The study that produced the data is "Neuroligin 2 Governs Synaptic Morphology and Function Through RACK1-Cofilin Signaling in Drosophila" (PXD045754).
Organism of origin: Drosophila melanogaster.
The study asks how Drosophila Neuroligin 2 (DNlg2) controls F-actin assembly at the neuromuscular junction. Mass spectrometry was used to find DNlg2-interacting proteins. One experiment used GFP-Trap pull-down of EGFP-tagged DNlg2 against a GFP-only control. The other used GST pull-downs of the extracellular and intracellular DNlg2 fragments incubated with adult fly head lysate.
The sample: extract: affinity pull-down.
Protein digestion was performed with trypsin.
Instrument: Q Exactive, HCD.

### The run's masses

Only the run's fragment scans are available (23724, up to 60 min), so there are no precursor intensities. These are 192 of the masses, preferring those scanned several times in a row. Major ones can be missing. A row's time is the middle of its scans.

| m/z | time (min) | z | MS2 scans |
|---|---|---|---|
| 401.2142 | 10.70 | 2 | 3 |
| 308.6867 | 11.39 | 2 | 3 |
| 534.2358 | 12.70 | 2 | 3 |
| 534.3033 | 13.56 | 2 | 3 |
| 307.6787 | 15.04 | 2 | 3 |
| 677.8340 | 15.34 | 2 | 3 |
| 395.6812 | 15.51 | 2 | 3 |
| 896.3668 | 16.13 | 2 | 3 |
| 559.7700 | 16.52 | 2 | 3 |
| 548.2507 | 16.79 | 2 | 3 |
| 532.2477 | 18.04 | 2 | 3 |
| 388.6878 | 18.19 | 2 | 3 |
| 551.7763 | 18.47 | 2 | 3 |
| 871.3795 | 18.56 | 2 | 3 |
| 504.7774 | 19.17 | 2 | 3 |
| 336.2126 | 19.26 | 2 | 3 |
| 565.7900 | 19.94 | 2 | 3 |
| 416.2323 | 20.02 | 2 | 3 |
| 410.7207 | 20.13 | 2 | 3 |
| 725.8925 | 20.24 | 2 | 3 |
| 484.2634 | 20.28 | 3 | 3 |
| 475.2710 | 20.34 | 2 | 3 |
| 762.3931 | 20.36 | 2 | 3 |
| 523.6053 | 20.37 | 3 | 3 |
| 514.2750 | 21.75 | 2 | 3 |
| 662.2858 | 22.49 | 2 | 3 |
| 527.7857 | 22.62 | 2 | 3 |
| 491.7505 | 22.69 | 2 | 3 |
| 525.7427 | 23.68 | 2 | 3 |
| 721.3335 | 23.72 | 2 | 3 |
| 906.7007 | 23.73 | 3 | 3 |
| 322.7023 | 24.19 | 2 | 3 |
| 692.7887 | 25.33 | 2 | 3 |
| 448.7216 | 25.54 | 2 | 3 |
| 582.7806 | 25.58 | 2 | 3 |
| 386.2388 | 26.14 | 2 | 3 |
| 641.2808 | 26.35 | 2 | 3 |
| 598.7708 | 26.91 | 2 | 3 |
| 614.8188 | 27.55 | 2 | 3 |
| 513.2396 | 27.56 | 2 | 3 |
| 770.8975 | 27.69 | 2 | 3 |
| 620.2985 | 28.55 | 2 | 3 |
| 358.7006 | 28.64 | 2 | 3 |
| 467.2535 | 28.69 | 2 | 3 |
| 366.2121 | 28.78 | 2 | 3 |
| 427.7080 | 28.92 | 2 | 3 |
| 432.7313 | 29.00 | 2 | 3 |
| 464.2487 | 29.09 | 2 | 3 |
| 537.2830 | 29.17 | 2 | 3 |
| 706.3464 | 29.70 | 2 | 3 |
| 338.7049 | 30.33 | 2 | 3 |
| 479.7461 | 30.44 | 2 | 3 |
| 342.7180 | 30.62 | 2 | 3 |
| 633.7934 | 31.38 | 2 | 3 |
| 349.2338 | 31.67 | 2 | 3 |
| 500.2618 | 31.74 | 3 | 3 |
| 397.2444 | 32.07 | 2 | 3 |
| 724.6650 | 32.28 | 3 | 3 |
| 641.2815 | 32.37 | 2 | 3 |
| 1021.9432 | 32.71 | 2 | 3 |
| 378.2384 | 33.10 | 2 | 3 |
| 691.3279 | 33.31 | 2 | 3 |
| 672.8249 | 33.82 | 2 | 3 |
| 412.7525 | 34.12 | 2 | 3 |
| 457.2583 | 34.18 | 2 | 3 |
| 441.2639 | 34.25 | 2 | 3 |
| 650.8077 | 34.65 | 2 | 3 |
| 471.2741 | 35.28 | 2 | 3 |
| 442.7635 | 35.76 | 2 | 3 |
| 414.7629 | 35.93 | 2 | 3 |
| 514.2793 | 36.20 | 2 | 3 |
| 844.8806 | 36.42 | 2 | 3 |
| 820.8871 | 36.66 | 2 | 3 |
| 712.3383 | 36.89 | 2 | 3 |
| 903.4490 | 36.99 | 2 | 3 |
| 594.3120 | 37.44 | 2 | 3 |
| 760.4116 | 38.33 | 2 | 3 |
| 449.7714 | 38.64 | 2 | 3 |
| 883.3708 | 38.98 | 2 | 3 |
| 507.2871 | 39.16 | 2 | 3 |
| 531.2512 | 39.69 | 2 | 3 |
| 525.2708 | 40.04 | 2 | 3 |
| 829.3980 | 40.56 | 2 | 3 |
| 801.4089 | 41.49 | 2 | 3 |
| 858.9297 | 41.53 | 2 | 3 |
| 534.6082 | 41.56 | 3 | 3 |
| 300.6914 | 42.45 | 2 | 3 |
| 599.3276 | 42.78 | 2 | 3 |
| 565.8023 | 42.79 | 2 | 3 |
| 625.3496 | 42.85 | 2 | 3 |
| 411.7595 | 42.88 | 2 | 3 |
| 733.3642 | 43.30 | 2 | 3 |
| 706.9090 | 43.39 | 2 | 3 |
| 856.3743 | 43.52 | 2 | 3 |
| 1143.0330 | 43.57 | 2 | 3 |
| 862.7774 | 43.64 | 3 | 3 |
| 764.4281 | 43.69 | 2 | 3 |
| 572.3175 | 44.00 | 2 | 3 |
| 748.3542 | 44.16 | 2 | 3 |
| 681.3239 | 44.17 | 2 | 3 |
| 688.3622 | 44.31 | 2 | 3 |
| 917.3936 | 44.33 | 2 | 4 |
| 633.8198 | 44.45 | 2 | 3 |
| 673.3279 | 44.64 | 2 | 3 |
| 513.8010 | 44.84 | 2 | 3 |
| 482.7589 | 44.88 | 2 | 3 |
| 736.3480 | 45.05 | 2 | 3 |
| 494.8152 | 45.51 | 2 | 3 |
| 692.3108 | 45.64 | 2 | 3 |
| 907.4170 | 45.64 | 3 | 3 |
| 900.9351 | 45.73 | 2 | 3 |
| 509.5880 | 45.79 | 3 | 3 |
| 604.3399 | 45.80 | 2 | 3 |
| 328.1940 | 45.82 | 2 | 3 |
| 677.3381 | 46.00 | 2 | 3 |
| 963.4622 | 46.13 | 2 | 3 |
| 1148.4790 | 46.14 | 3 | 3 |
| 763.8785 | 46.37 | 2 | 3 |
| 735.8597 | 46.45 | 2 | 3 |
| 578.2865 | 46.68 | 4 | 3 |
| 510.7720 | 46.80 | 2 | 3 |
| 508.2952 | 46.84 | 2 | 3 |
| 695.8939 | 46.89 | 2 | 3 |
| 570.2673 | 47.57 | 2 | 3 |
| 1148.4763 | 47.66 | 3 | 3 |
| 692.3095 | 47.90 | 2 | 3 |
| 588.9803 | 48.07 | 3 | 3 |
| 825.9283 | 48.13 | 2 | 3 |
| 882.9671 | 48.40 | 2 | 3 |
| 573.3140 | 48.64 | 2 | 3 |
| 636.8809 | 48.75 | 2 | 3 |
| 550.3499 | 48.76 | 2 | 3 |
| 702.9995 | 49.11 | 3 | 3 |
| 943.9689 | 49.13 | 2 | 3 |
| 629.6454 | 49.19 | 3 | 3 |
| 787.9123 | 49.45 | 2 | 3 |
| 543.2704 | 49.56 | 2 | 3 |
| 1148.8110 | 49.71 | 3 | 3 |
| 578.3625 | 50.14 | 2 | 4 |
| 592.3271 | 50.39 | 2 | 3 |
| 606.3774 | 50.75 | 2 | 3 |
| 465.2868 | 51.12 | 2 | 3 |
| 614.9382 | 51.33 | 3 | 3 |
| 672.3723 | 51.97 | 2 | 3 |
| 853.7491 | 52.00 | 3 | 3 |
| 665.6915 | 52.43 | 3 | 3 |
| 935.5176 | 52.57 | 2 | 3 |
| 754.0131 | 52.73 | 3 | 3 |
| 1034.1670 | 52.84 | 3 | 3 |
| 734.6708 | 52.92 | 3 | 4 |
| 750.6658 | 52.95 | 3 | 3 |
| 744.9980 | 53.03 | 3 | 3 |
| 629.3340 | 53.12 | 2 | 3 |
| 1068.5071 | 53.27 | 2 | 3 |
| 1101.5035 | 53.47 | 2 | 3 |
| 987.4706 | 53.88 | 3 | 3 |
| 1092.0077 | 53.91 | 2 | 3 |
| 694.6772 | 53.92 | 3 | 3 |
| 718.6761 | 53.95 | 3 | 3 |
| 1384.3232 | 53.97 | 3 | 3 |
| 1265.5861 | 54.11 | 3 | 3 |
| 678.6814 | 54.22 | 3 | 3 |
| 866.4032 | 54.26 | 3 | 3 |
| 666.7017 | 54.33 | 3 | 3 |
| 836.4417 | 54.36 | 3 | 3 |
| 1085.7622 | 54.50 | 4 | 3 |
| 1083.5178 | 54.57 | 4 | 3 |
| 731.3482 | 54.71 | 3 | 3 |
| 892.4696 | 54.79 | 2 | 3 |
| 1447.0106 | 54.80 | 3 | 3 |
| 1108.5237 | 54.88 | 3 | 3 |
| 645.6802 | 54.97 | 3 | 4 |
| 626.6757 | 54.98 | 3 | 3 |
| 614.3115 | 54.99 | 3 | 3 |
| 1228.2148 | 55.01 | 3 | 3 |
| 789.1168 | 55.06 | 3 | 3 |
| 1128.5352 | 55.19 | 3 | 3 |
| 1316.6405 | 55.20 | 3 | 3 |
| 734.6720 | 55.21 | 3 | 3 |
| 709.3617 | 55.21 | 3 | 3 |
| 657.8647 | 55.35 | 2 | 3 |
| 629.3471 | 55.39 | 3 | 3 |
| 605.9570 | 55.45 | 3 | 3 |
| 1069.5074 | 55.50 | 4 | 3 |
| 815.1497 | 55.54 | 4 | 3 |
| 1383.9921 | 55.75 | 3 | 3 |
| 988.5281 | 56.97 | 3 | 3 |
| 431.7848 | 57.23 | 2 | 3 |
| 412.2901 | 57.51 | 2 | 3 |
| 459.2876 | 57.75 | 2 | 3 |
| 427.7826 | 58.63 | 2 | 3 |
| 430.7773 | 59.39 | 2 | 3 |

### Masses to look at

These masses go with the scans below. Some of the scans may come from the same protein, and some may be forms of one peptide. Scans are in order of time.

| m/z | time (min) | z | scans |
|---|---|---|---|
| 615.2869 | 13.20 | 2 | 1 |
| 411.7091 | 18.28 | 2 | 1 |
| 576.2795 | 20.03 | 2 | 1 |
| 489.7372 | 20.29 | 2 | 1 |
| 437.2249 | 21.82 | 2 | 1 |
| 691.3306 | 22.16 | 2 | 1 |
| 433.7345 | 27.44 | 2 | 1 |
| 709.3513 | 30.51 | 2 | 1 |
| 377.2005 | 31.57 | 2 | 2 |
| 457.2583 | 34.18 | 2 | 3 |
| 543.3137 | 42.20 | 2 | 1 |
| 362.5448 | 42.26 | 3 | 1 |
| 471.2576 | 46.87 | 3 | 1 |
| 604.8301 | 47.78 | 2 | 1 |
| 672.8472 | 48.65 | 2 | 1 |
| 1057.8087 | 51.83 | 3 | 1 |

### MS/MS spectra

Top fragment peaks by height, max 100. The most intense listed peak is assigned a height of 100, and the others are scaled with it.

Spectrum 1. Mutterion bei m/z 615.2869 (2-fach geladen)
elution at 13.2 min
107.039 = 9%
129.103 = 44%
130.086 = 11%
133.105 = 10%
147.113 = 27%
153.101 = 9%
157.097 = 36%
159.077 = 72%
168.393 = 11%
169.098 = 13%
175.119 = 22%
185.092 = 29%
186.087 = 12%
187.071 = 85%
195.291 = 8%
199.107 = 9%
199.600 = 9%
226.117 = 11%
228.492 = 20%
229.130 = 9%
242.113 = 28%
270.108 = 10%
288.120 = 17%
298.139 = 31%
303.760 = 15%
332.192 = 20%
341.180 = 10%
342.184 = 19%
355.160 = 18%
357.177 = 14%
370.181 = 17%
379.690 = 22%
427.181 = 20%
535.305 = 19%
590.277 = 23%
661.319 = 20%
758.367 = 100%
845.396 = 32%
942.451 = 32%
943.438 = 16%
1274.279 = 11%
Peak identities: 129.103 = y1-H2O+, 130.086 = y1-NH3+, 147.113 = y1+, 157.097 = PS-CO internal, 159.077 = a2+, 169.098 = PA internal, 185.092 = PS internal, 186.087 = GQ internal, 187.071 = b2+, 199.107 = TP internal, 270.108 = b3-H2O+, 288.120 = b3+, 298.139 = PAE internal, 332.192 = y3+, 357.177 = ATPS internal, 379.690 = y7++, 427.181 = PAEE internal, 590.277 = y5+, 661.319 = y6+, 758.367 = y7+, 845.396 = y8+, 942.451 = y9+
Proposed peptide: DATPSPAEEGQK (secure)
Source protein: Serine/threonine-protein phosphatase 2B catalytic subunit 3 (CanA-14F, Q9VXF1)

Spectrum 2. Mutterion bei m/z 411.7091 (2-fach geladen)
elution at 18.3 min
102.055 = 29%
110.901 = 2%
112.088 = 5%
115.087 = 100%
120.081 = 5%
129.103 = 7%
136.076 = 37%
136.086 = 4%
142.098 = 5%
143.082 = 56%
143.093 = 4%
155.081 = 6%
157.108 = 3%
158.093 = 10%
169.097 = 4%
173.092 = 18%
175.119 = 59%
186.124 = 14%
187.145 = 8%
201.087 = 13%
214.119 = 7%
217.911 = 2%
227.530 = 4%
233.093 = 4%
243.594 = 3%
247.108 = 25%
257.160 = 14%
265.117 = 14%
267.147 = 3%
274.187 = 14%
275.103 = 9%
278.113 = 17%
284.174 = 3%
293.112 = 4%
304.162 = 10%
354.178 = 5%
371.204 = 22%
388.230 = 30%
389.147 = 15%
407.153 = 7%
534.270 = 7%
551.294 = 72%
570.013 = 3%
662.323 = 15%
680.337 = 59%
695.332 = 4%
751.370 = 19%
Peak identities: 102.055 = imm E, 112.088 = imm R-NH3, 115.087 = a2+, 136.076 = imm Y, 143.082 = b2+, 157.108 = y1-H2O+, 158.093 = y1-NH3+, 173.092 = AE-CO internal, 175.119 = y1+, 186.124 = NV-CO internal, 201.087 = AE internal, 214.119 = NV internal, 257.160 = y2-NH3+, 265.117 = EY-CO internal, 274.187 = y2+, 275.103 = EY-H2O internal, 278.113 = YN internal, 293.112 = EY internal, 371.204 = y3-NH3+, 388.230 = y3+, 389.147 = EYN-H2O internal, 407.153 = EYN internal, 534.270 = y4-NH3+, 551.294 = y4+, 662.323 = y5-H2O+, 680.337 = y5+, 751.370 = y6+
Proposed peptide: AAEYNVR (secure)
Source protein: Protein disulfide-isomerase A6 homolog (CaBP1, Q9V438)

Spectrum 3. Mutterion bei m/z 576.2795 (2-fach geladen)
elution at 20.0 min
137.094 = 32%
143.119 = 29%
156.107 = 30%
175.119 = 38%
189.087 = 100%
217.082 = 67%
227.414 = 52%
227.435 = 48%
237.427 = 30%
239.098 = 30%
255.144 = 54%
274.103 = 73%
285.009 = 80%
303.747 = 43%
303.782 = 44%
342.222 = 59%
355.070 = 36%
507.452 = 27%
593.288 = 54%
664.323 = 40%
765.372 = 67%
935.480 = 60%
Peak identities: 175.119 = y1+, 189.087 = a2+, 217.082 = b2+, 274.103 = b3+, 593.288 = y5+, 664.323 = y6+, 765.372 = y7+, 935.480 = y9+
Proposed peptide: SEGLTATETSR (secure)
Source protein: Alpha-aminoadipic semialdehyde synthase, mitochondrial (BEST:CK02318, Q6NP53)

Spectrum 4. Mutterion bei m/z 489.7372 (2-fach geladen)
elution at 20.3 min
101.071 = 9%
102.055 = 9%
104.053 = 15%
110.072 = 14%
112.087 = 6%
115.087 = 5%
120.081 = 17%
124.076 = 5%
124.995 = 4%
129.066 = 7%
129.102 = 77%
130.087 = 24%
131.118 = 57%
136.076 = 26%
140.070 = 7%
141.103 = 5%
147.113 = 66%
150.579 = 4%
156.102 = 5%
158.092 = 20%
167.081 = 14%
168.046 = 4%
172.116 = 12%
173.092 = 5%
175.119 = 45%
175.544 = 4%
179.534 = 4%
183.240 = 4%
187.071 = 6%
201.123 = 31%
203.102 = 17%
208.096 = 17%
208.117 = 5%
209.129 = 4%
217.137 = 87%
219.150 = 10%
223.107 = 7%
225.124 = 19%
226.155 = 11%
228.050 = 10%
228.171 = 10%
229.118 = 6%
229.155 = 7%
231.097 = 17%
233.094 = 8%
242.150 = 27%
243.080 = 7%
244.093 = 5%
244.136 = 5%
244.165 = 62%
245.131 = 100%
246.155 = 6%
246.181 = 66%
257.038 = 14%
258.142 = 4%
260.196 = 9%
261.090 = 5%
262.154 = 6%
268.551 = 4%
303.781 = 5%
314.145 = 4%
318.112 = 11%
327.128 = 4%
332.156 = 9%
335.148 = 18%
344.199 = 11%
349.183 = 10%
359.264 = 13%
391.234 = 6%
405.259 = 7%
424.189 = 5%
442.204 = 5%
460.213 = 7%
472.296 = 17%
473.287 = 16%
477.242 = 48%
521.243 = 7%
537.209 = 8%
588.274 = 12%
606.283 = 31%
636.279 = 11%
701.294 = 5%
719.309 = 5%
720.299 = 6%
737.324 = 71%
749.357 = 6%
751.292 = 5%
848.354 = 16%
Peak identities: 101.071 = imm Q, 102.055 = imm E, 104.053 = imm M, 112.087 = imm R-NH3, 158.092 = y1-NH3+, 175.119 = y1+, 225.124 = b2-NH3+, 242.150 = b2+, 262.154 = y2+, 318.112 = MEG internal, 332.156 = y3-NH3+, 349.183 = y3+, 424.189 = y8-H2O++, 460.213 = y5-NH3+, 477.242 = y5+, 588.274 = y6-H2O+, 606.283 = y6+, 719.309 = y7-H2O+, 720.299 = y7-NH3+, 737.324 = y7+, 848.354 = y8-NH3+
Proposed peptide: LQMEGASSR (secure)
Source protein: Mitochondrial fission process protein 1 (bs13c01.y1, Q9VX02)

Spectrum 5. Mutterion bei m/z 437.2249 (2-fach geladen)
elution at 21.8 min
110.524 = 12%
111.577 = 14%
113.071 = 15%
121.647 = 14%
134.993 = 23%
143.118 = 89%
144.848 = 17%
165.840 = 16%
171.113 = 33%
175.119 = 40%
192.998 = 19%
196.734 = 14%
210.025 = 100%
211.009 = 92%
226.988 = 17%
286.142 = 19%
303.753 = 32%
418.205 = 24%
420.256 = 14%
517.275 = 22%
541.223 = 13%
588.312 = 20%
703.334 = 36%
Peak identities: 143.118 = a2+, 171.113 = b2+, 175.119 = y1+, 286.142 = b3+, 418.205 = y3+, 517.275 = y4+, 588.312 = y5+, 703.334 = y6+
Proposed peptide: GLDAVNER (secure)
Source protein: Serine/threonine-protein phosphatase 2B catalytic subunit 3 (CanA-14F, Q9VXF1) (or a close relative)

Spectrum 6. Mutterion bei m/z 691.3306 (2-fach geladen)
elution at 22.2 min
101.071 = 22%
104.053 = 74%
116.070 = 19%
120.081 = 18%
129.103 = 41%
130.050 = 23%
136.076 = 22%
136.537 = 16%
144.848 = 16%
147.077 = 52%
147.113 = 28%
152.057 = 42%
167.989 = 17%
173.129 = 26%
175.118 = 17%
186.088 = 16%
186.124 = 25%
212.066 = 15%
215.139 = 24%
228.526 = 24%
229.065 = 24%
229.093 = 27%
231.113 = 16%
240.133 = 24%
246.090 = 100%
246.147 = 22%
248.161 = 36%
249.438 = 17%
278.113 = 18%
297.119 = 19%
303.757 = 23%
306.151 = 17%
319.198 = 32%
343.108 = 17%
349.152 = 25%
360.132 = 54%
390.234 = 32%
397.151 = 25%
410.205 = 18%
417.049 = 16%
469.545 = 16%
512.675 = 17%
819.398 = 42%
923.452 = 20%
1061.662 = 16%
Peak identities: 101.071 = imm Q, 104.053 = imm M, 129.103 = y1-H2O+, 136.076 = imm Y, 147.113 = y1+, 229.065 = b2-NH3+, 246.090 = b2+, 248.161 = y2+, 319.198 = y3+, 343.108 = b3-NH3+, 349.152 = ANY internal, 360.132 = b3+, 390.234 = y4+, 923.452 = y9+
Proposed peptide: MNNVGQANYAATK (secure)
Source protein: CG3603-PA (CG3603, B4F631)

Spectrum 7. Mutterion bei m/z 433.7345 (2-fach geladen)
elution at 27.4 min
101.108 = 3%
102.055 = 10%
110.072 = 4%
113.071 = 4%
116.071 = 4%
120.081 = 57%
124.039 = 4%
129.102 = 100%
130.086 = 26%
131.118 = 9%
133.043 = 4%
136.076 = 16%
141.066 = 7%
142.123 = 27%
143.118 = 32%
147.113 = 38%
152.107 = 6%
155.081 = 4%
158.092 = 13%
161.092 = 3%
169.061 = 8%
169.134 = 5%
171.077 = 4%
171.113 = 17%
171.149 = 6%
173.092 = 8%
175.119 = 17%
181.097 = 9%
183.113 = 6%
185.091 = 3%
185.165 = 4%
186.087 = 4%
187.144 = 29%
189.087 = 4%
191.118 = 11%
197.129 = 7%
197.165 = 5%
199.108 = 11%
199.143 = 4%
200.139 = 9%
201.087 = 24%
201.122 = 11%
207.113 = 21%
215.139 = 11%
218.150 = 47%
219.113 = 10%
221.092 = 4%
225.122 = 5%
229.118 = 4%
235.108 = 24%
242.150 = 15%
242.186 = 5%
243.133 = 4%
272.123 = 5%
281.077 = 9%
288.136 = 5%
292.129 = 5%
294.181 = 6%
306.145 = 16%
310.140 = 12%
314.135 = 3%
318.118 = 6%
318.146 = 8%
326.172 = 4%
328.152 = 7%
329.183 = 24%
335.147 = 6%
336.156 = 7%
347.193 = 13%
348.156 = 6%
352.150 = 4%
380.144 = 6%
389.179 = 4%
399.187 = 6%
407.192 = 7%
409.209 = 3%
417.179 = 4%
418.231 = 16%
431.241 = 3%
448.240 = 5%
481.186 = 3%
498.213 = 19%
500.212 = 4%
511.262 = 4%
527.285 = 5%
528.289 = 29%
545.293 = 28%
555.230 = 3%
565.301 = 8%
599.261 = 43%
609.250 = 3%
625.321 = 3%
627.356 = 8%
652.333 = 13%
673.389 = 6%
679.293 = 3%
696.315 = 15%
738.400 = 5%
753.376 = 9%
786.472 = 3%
Peak identities: 101.108 = imm K, 102.055 = imm E, 120.081 = imm F, 129.102 = y1-H2O+, 130.086 = y1-NH3+, 147.113 = y1+, 187.144 = a2+, 197.129 = b2-H2O+, 200.139 = y2-H2O+, 201.122 = y2-NH3+, 215.139 = b2+, 218.150 = y2+, 272.123 = AEA internal, 288.136 = SFA-H2O internal, 306.145 = SFA internal, 318.146 = TSF-H2O internal, 329.183 = y3-H2O+, 336.156 = TSF internal, 347.193 = y3+, 348.156 = FAE internal, 407.192 = TSFA internal, 418.231 = y4+, 565.301 = y5+, 652.333 = y6+, 753.376 = y7+
Proposed peptide: ITSFAEAK (secure)
Source protein: Serine/threonine-protein phosphatase 2B catalytic subunit 3 (CanA-14F, Q9VXF1) (or a close relative)

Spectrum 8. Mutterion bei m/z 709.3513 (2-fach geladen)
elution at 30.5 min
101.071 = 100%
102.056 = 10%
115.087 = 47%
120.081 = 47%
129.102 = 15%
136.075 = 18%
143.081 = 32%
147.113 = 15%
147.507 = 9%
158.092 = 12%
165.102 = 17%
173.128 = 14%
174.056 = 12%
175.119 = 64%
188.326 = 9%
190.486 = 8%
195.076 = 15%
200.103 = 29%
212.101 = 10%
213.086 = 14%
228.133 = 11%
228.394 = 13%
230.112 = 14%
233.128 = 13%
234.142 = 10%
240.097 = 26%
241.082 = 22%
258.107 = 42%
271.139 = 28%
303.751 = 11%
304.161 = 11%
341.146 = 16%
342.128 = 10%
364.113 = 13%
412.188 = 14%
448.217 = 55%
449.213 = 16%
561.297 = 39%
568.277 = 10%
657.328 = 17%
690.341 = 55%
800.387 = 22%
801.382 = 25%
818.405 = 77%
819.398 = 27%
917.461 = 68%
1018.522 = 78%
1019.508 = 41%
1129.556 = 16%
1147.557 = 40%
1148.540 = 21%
Peak identities: 101.071 = imm Q, 102.056 = imm E, 115.087 = a2+, 143.081 = b2+, 158.092 = y1-NH3+, 175.119 = y1+, 200.103 = AQ internal, 228.133 = VQ internal, 230.112 = QE-CO internal, 240.097 = QE-H2O internal, 258.107 = QE internal, 271.139 = b3+, 304.161 = y2+, 448.217 = y4+, 561.297 = y5+, 690.341 = y6+, 800.387 = y7-H2O+, 818.405 = y7+, 917.461 = y8+, 1018.522 = y9+, 1129.556 = y10-H2O+, 1147.557 = y10+
Proposed peptide: AAQETVQELGSER (secure)
Source protein: CG3603-PA (CG3603, B4F631)

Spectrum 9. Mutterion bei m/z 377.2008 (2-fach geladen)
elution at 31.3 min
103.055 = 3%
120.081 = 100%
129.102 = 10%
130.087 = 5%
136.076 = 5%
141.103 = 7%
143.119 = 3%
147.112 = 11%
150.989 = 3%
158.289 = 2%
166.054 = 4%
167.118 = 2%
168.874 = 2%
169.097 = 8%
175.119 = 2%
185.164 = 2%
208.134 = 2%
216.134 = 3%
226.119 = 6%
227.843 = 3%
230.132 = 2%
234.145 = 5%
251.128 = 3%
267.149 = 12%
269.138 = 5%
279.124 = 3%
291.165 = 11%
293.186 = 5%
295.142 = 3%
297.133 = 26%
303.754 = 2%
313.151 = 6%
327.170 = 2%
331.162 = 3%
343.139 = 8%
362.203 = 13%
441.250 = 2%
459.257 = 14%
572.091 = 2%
Peak identities: 120.081 = imm F, 129.102 = y1-H2O+, 130.087 = y1-NH3+, 141.103 = PA-CO internal, 147.112 = y1+, 169.097 = PA internal, 216.134 = y2-H2O+, 226.119 = PAG internal, 230.132 = y5++, 234.145 = y2+, 267.149 = a2+, 291.165 = y3+, 295.142 = b2+, 313.151 = PAGS internal, 362.203 = y4+, 441.250 = y5-H2O+, 459.257 = y5+
Proposed peptide: FFPAGSK (secure)
Source protein: Protein disulfide-isomerase A6 homolog (CaBP1, Q9V438)

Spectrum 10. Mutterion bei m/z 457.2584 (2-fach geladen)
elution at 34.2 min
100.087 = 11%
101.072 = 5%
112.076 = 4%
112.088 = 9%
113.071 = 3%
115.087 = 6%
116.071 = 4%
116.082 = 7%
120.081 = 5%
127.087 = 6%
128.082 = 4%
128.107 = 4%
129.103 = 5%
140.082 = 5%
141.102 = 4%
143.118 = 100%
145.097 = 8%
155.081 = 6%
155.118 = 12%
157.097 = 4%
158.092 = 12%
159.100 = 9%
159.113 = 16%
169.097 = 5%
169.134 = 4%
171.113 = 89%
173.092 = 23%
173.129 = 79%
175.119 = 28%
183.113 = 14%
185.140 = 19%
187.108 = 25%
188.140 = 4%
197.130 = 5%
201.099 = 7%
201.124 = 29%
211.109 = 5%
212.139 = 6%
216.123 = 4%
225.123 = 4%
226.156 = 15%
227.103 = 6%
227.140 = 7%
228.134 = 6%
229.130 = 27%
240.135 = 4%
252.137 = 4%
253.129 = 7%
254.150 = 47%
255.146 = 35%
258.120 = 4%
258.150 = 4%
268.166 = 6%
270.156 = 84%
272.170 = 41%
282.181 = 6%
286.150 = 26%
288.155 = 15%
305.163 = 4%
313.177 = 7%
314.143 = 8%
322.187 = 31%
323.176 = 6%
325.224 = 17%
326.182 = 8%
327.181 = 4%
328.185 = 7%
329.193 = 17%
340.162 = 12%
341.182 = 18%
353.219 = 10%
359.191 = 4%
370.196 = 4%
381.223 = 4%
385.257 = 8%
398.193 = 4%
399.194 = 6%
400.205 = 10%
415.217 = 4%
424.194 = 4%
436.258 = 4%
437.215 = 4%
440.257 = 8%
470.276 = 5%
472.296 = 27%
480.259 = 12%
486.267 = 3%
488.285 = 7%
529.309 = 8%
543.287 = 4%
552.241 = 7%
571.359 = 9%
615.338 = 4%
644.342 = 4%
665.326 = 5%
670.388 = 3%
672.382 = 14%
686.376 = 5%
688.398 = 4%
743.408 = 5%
Peak identities: -
Proposed peptide: unassigned

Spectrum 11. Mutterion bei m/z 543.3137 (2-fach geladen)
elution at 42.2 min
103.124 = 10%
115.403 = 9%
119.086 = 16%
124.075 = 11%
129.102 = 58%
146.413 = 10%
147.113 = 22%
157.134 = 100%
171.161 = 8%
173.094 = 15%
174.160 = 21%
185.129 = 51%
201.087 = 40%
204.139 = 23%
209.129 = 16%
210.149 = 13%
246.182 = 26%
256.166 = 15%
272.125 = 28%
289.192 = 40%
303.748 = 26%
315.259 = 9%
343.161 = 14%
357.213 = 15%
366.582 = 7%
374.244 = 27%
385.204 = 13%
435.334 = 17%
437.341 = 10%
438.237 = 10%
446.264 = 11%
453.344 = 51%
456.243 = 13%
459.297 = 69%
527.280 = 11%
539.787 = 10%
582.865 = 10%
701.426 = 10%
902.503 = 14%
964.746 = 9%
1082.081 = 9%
Peak identities: 129.102 = y1-H2O+, 147.113 = y1+, 157.134 = a2+, 185.129 = b2+, 246.182 = y2+, 256.166 = b3+, 272.125 = AEA internal, 343.161 = AEAA internal, 357.213 = y3-H2O+, 385.204 = b4+, 438.237 = b5-H2O+, 446.264 = y4+, 456.243 = b5+, 527.280 = b6+, 701.426 = y7+
Proposed peptide: AIAEAALAEVK (secure)
Source protein: Protein disulfide-isomerase A6 homolog (CaBP1, Q9V438)

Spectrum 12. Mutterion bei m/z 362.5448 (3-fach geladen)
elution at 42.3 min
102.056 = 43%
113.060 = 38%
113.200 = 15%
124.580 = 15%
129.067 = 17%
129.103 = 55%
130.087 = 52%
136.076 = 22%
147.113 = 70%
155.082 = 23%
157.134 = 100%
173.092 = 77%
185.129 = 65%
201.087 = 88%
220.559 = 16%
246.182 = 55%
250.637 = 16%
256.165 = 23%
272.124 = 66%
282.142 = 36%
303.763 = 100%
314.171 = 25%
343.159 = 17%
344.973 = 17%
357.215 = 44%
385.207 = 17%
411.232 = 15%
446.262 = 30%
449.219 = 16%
Same neutral mass as scan 11, in a different charge state and at about the same time. Shared peaks include that scan's b2+, b3+, b4+, y1+, y2+ and y4+.
Peak identities: 102.056 = imm E, 129.103 = y1-H2O+, 130.087 = y1-NH3+, 147.113 = y1+, 157.134 = a2+, 185.129 = b2+, 246.182 = y2+, 256.165 = b3+, 272.124 = AEA internal, 314.171 = IAE internal, 343.159 = AEAA internal, 357.215 = y3-H2O+, 385.207 = b4+, 446.262 = y4+
Proposed peptide: AIAEAALAEVK (secure)
Source protein: Protein disulfide-isomerase A6 homolog (CaBP1, Q9V438)

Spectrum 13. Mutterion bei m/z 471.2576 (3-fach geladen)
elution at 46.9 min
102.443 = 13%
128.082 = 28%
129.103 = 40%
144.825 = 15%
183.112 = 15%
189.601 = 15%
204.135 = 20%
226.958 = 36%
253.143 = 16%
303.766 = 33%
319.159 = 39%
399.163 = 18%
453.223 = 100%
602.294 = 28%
Peak identities: 129.103 = y1-H2O+, 204.135 = y2+, 319.159 = y3+, 399.163 = DPW internal, 602.294 = y5+
Proposed peptide: KPAIVSVDPWDGK (probable)
Source protein: Protein disulfide-isomerase A6 homolog (CaBP1, Q9V438)

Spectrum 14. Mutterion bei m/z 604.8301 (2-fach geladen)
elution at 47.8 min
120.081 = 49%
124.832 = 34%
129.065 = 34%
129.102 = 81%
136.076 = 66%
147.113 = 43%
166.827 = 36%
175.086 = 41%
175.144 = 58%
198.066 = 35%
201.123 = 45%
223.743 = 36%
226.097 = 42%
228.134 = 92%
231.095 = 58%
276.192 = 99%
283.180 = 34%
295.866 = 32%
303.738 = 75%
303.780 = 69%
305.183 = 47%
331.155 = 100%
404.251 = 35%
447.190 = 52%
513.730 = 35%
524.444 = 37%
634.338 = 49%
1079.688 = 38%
Peak identities: 120.081 = imm F, 129.065 = b2+, 129.102 = y1-H2O+, 147.113 = y1+, 228.134 = b3+, 305.183 = y3+, 404.251 = y4+, 634.338 = y6+
Proposed peptide: AGVISFTEVASK (secure)
Source protein: CG3603-PA (CG3603, B4F631)

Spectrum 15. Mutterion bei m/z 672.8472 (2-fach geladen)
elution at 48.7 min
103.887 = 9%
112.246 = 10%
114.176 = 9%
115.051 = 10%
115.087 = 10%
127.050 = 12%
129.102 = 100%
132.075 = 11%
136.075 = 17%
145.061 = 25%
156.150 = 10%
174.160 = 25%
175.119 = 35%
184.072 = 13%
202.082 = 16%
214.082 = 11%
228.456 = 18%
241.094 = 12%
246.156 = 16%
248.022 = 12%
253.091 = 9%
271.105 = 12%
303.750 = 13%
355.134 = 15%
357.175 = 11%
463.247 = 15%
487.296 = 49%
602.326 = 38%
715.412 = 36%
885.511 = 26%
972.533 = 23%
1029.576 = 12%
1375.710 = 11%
Peak identities: 115.051 = GG internal, 127.050 = b2-H2O+, 145.061 = b2+, 175.119 = y1+, 184.072 = b3-H2O+, 202.082 = b3+, 241.094 = b4-H2O+, 246.156 = y2+, 355.134 = b6-H2O+, 357.175 = LDQ internal, 487.296 = y4+, 602.326 = y5+, 715.412 = y6+, 885.511 = y8+, 972.533 = y9+, 1029.576 = y10+
Proposed peptide: SGGGGGSGLLDQLAR (secure)
Source protein: RH40749p (Cpr97Ea, Q6NR62)

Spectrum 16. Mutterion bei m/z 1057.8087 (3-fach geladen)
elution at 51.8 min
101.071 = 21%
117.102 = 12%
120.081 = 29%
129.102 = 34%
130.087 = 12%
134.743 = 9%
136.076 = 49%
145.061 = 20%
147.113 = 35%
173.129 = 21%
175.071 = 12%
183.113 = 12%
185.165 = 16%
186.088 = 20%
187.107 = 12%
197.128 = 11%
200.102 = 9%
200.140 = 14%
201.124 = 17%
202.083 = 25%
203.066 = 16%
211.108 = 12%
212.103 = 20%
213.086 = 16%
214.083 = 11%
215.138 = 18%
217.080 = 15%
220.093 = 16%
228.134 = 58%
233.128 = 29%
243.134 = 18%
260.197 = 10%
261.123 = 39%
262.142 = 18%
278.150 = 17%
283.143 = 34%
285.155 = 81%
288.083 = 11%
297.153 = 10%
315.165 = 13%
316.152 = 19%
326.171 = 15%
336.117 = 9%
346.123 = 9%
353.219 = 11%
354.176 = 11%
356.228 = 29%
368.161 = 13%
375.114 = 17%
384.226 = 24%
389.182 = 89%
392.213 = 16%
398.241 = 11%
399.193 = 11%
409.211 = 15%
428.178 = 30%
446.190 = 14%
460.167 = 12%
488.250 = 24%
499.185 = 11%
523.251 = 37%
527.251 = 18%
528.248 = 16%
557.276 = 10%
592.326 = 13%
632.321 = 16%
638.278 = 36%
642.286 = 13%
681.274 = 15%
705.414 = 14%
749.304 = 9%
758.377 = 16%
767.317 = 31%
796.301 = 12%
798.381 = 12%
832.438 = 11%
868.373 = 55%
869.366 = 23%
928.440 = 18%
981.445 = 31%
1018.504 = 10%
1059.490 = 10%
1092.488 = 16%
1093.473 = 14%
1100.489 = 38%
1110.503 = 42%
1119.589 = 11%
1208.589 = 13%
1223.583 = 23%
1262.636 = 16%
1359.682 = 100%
Peak identities: 101.071 = imm Q, 120.081 = imm F, 129.102 = y1-H2O+, 130.087 = y1-NH3+, 147.113 = y1+, 200.140 = a2+, 202.083 = GGS internal, 211.108 = b2-NH3+, 228.134 = b2+, 262.142 = y2+, 285.155 = b3+, 288.083 = GDD internal, 346.123 = TED internal, 356.228 = a4+, 375.114 = SGDD internal, 384.226 = b4+, 398.241 = QGVL internal, 409.211 = y3+, 460.167 = TEDN internal, 523.251 = y4+, 638.278 = y5+, 749.304 = y6-H2O+, 767.317 = y6+, 868.373 = y7+, 981.445 = y8+, 1092.488 = y9-H2O+, 1093.473 = y9-NH3+, 1110.503 = y9+, 1223.583 = y10+
Proposed peptide: VQGVLGGGGGSSSGGSGSSSGDDVIELTEDNFDK (probable)
Source protein: Protein disulfide-isomerase A6 homolog (CaBP1, Q9V438)

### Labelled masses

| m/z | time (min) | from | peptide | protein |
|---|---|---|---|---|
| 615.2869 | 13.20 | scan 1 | DATPSPAEEGQK | CanA-14F |
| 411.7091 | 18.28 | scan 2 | AAEYNVR | CaBP1 |
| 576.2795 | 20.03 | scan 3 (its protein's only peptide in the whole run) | SEGLTATETSR | Alpha-aminoadipic semialdehyde synthase, mitochondrial (Q6NP53) (rests on one peptide) |
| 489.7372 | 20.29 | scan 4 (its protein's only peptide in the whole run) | LQMEGASSR | bs13c01.y1 (rests on one peptide) |
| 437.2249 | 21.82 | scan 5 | GLDAVNER | CanA-14F (or a close relative) |
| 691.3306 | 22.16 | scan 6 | MNNVGQANYAATK | CG3603-PA (B4F631) |
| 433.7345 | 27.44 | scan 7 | ITSFAEAK | CanA-14F (or a close relative) |
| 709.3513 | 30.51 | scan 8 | AAQETVQELGSER | CG3603-PA (B4F631) |
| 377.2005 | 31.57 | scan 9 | FFPAGSK | CaBP1 |
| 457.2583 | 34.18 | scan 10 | unknown | - |
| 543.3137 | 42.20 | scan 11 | AIAEAALAEVK | CaBP1 |
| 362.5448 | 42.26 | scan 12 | AIAEAALAEVK | CaBP1 |
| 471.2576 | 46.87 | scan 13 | KPAIVSVDPWDGK | CaBP1 |
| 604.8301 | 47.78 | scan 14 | AGVISFTEVASK | CG3603-PA (B4F631) |
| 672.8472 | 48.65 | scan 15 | SGGGGGSGLLDQLAR | Cpr97Ea |
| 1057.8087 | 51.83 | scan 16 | VQGVLGGGGGSSSGGSGSSSGDDVIELTEDNFDK | CaBP1 |

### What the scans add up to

- Scans 1, 5 and 7: 3 peptides of Serine/threonine-protein phosphatase 2B catalytic subunit 3 (CanA-14F, Q9VXF1). These scans cover residues 533-548 and 554-565 of its 584 residues. 2 of the peptides could also come from a close relative.
- Scans 2, 9, 11, 12, 13 and 16: 5 peptides of Protein disulfide-isomerase A6 homolog (CaBP1, Q9V438). These scans cover residues 122-132, 135-168, 221-227, 234-240 and 399-411 of its 433 residues.
- Scans 6, 8 and 14: 3 peptides of CG3603-PA (CG3603, B4F631). These scans cover residues 44-56 and 150-174 of its 249 residues.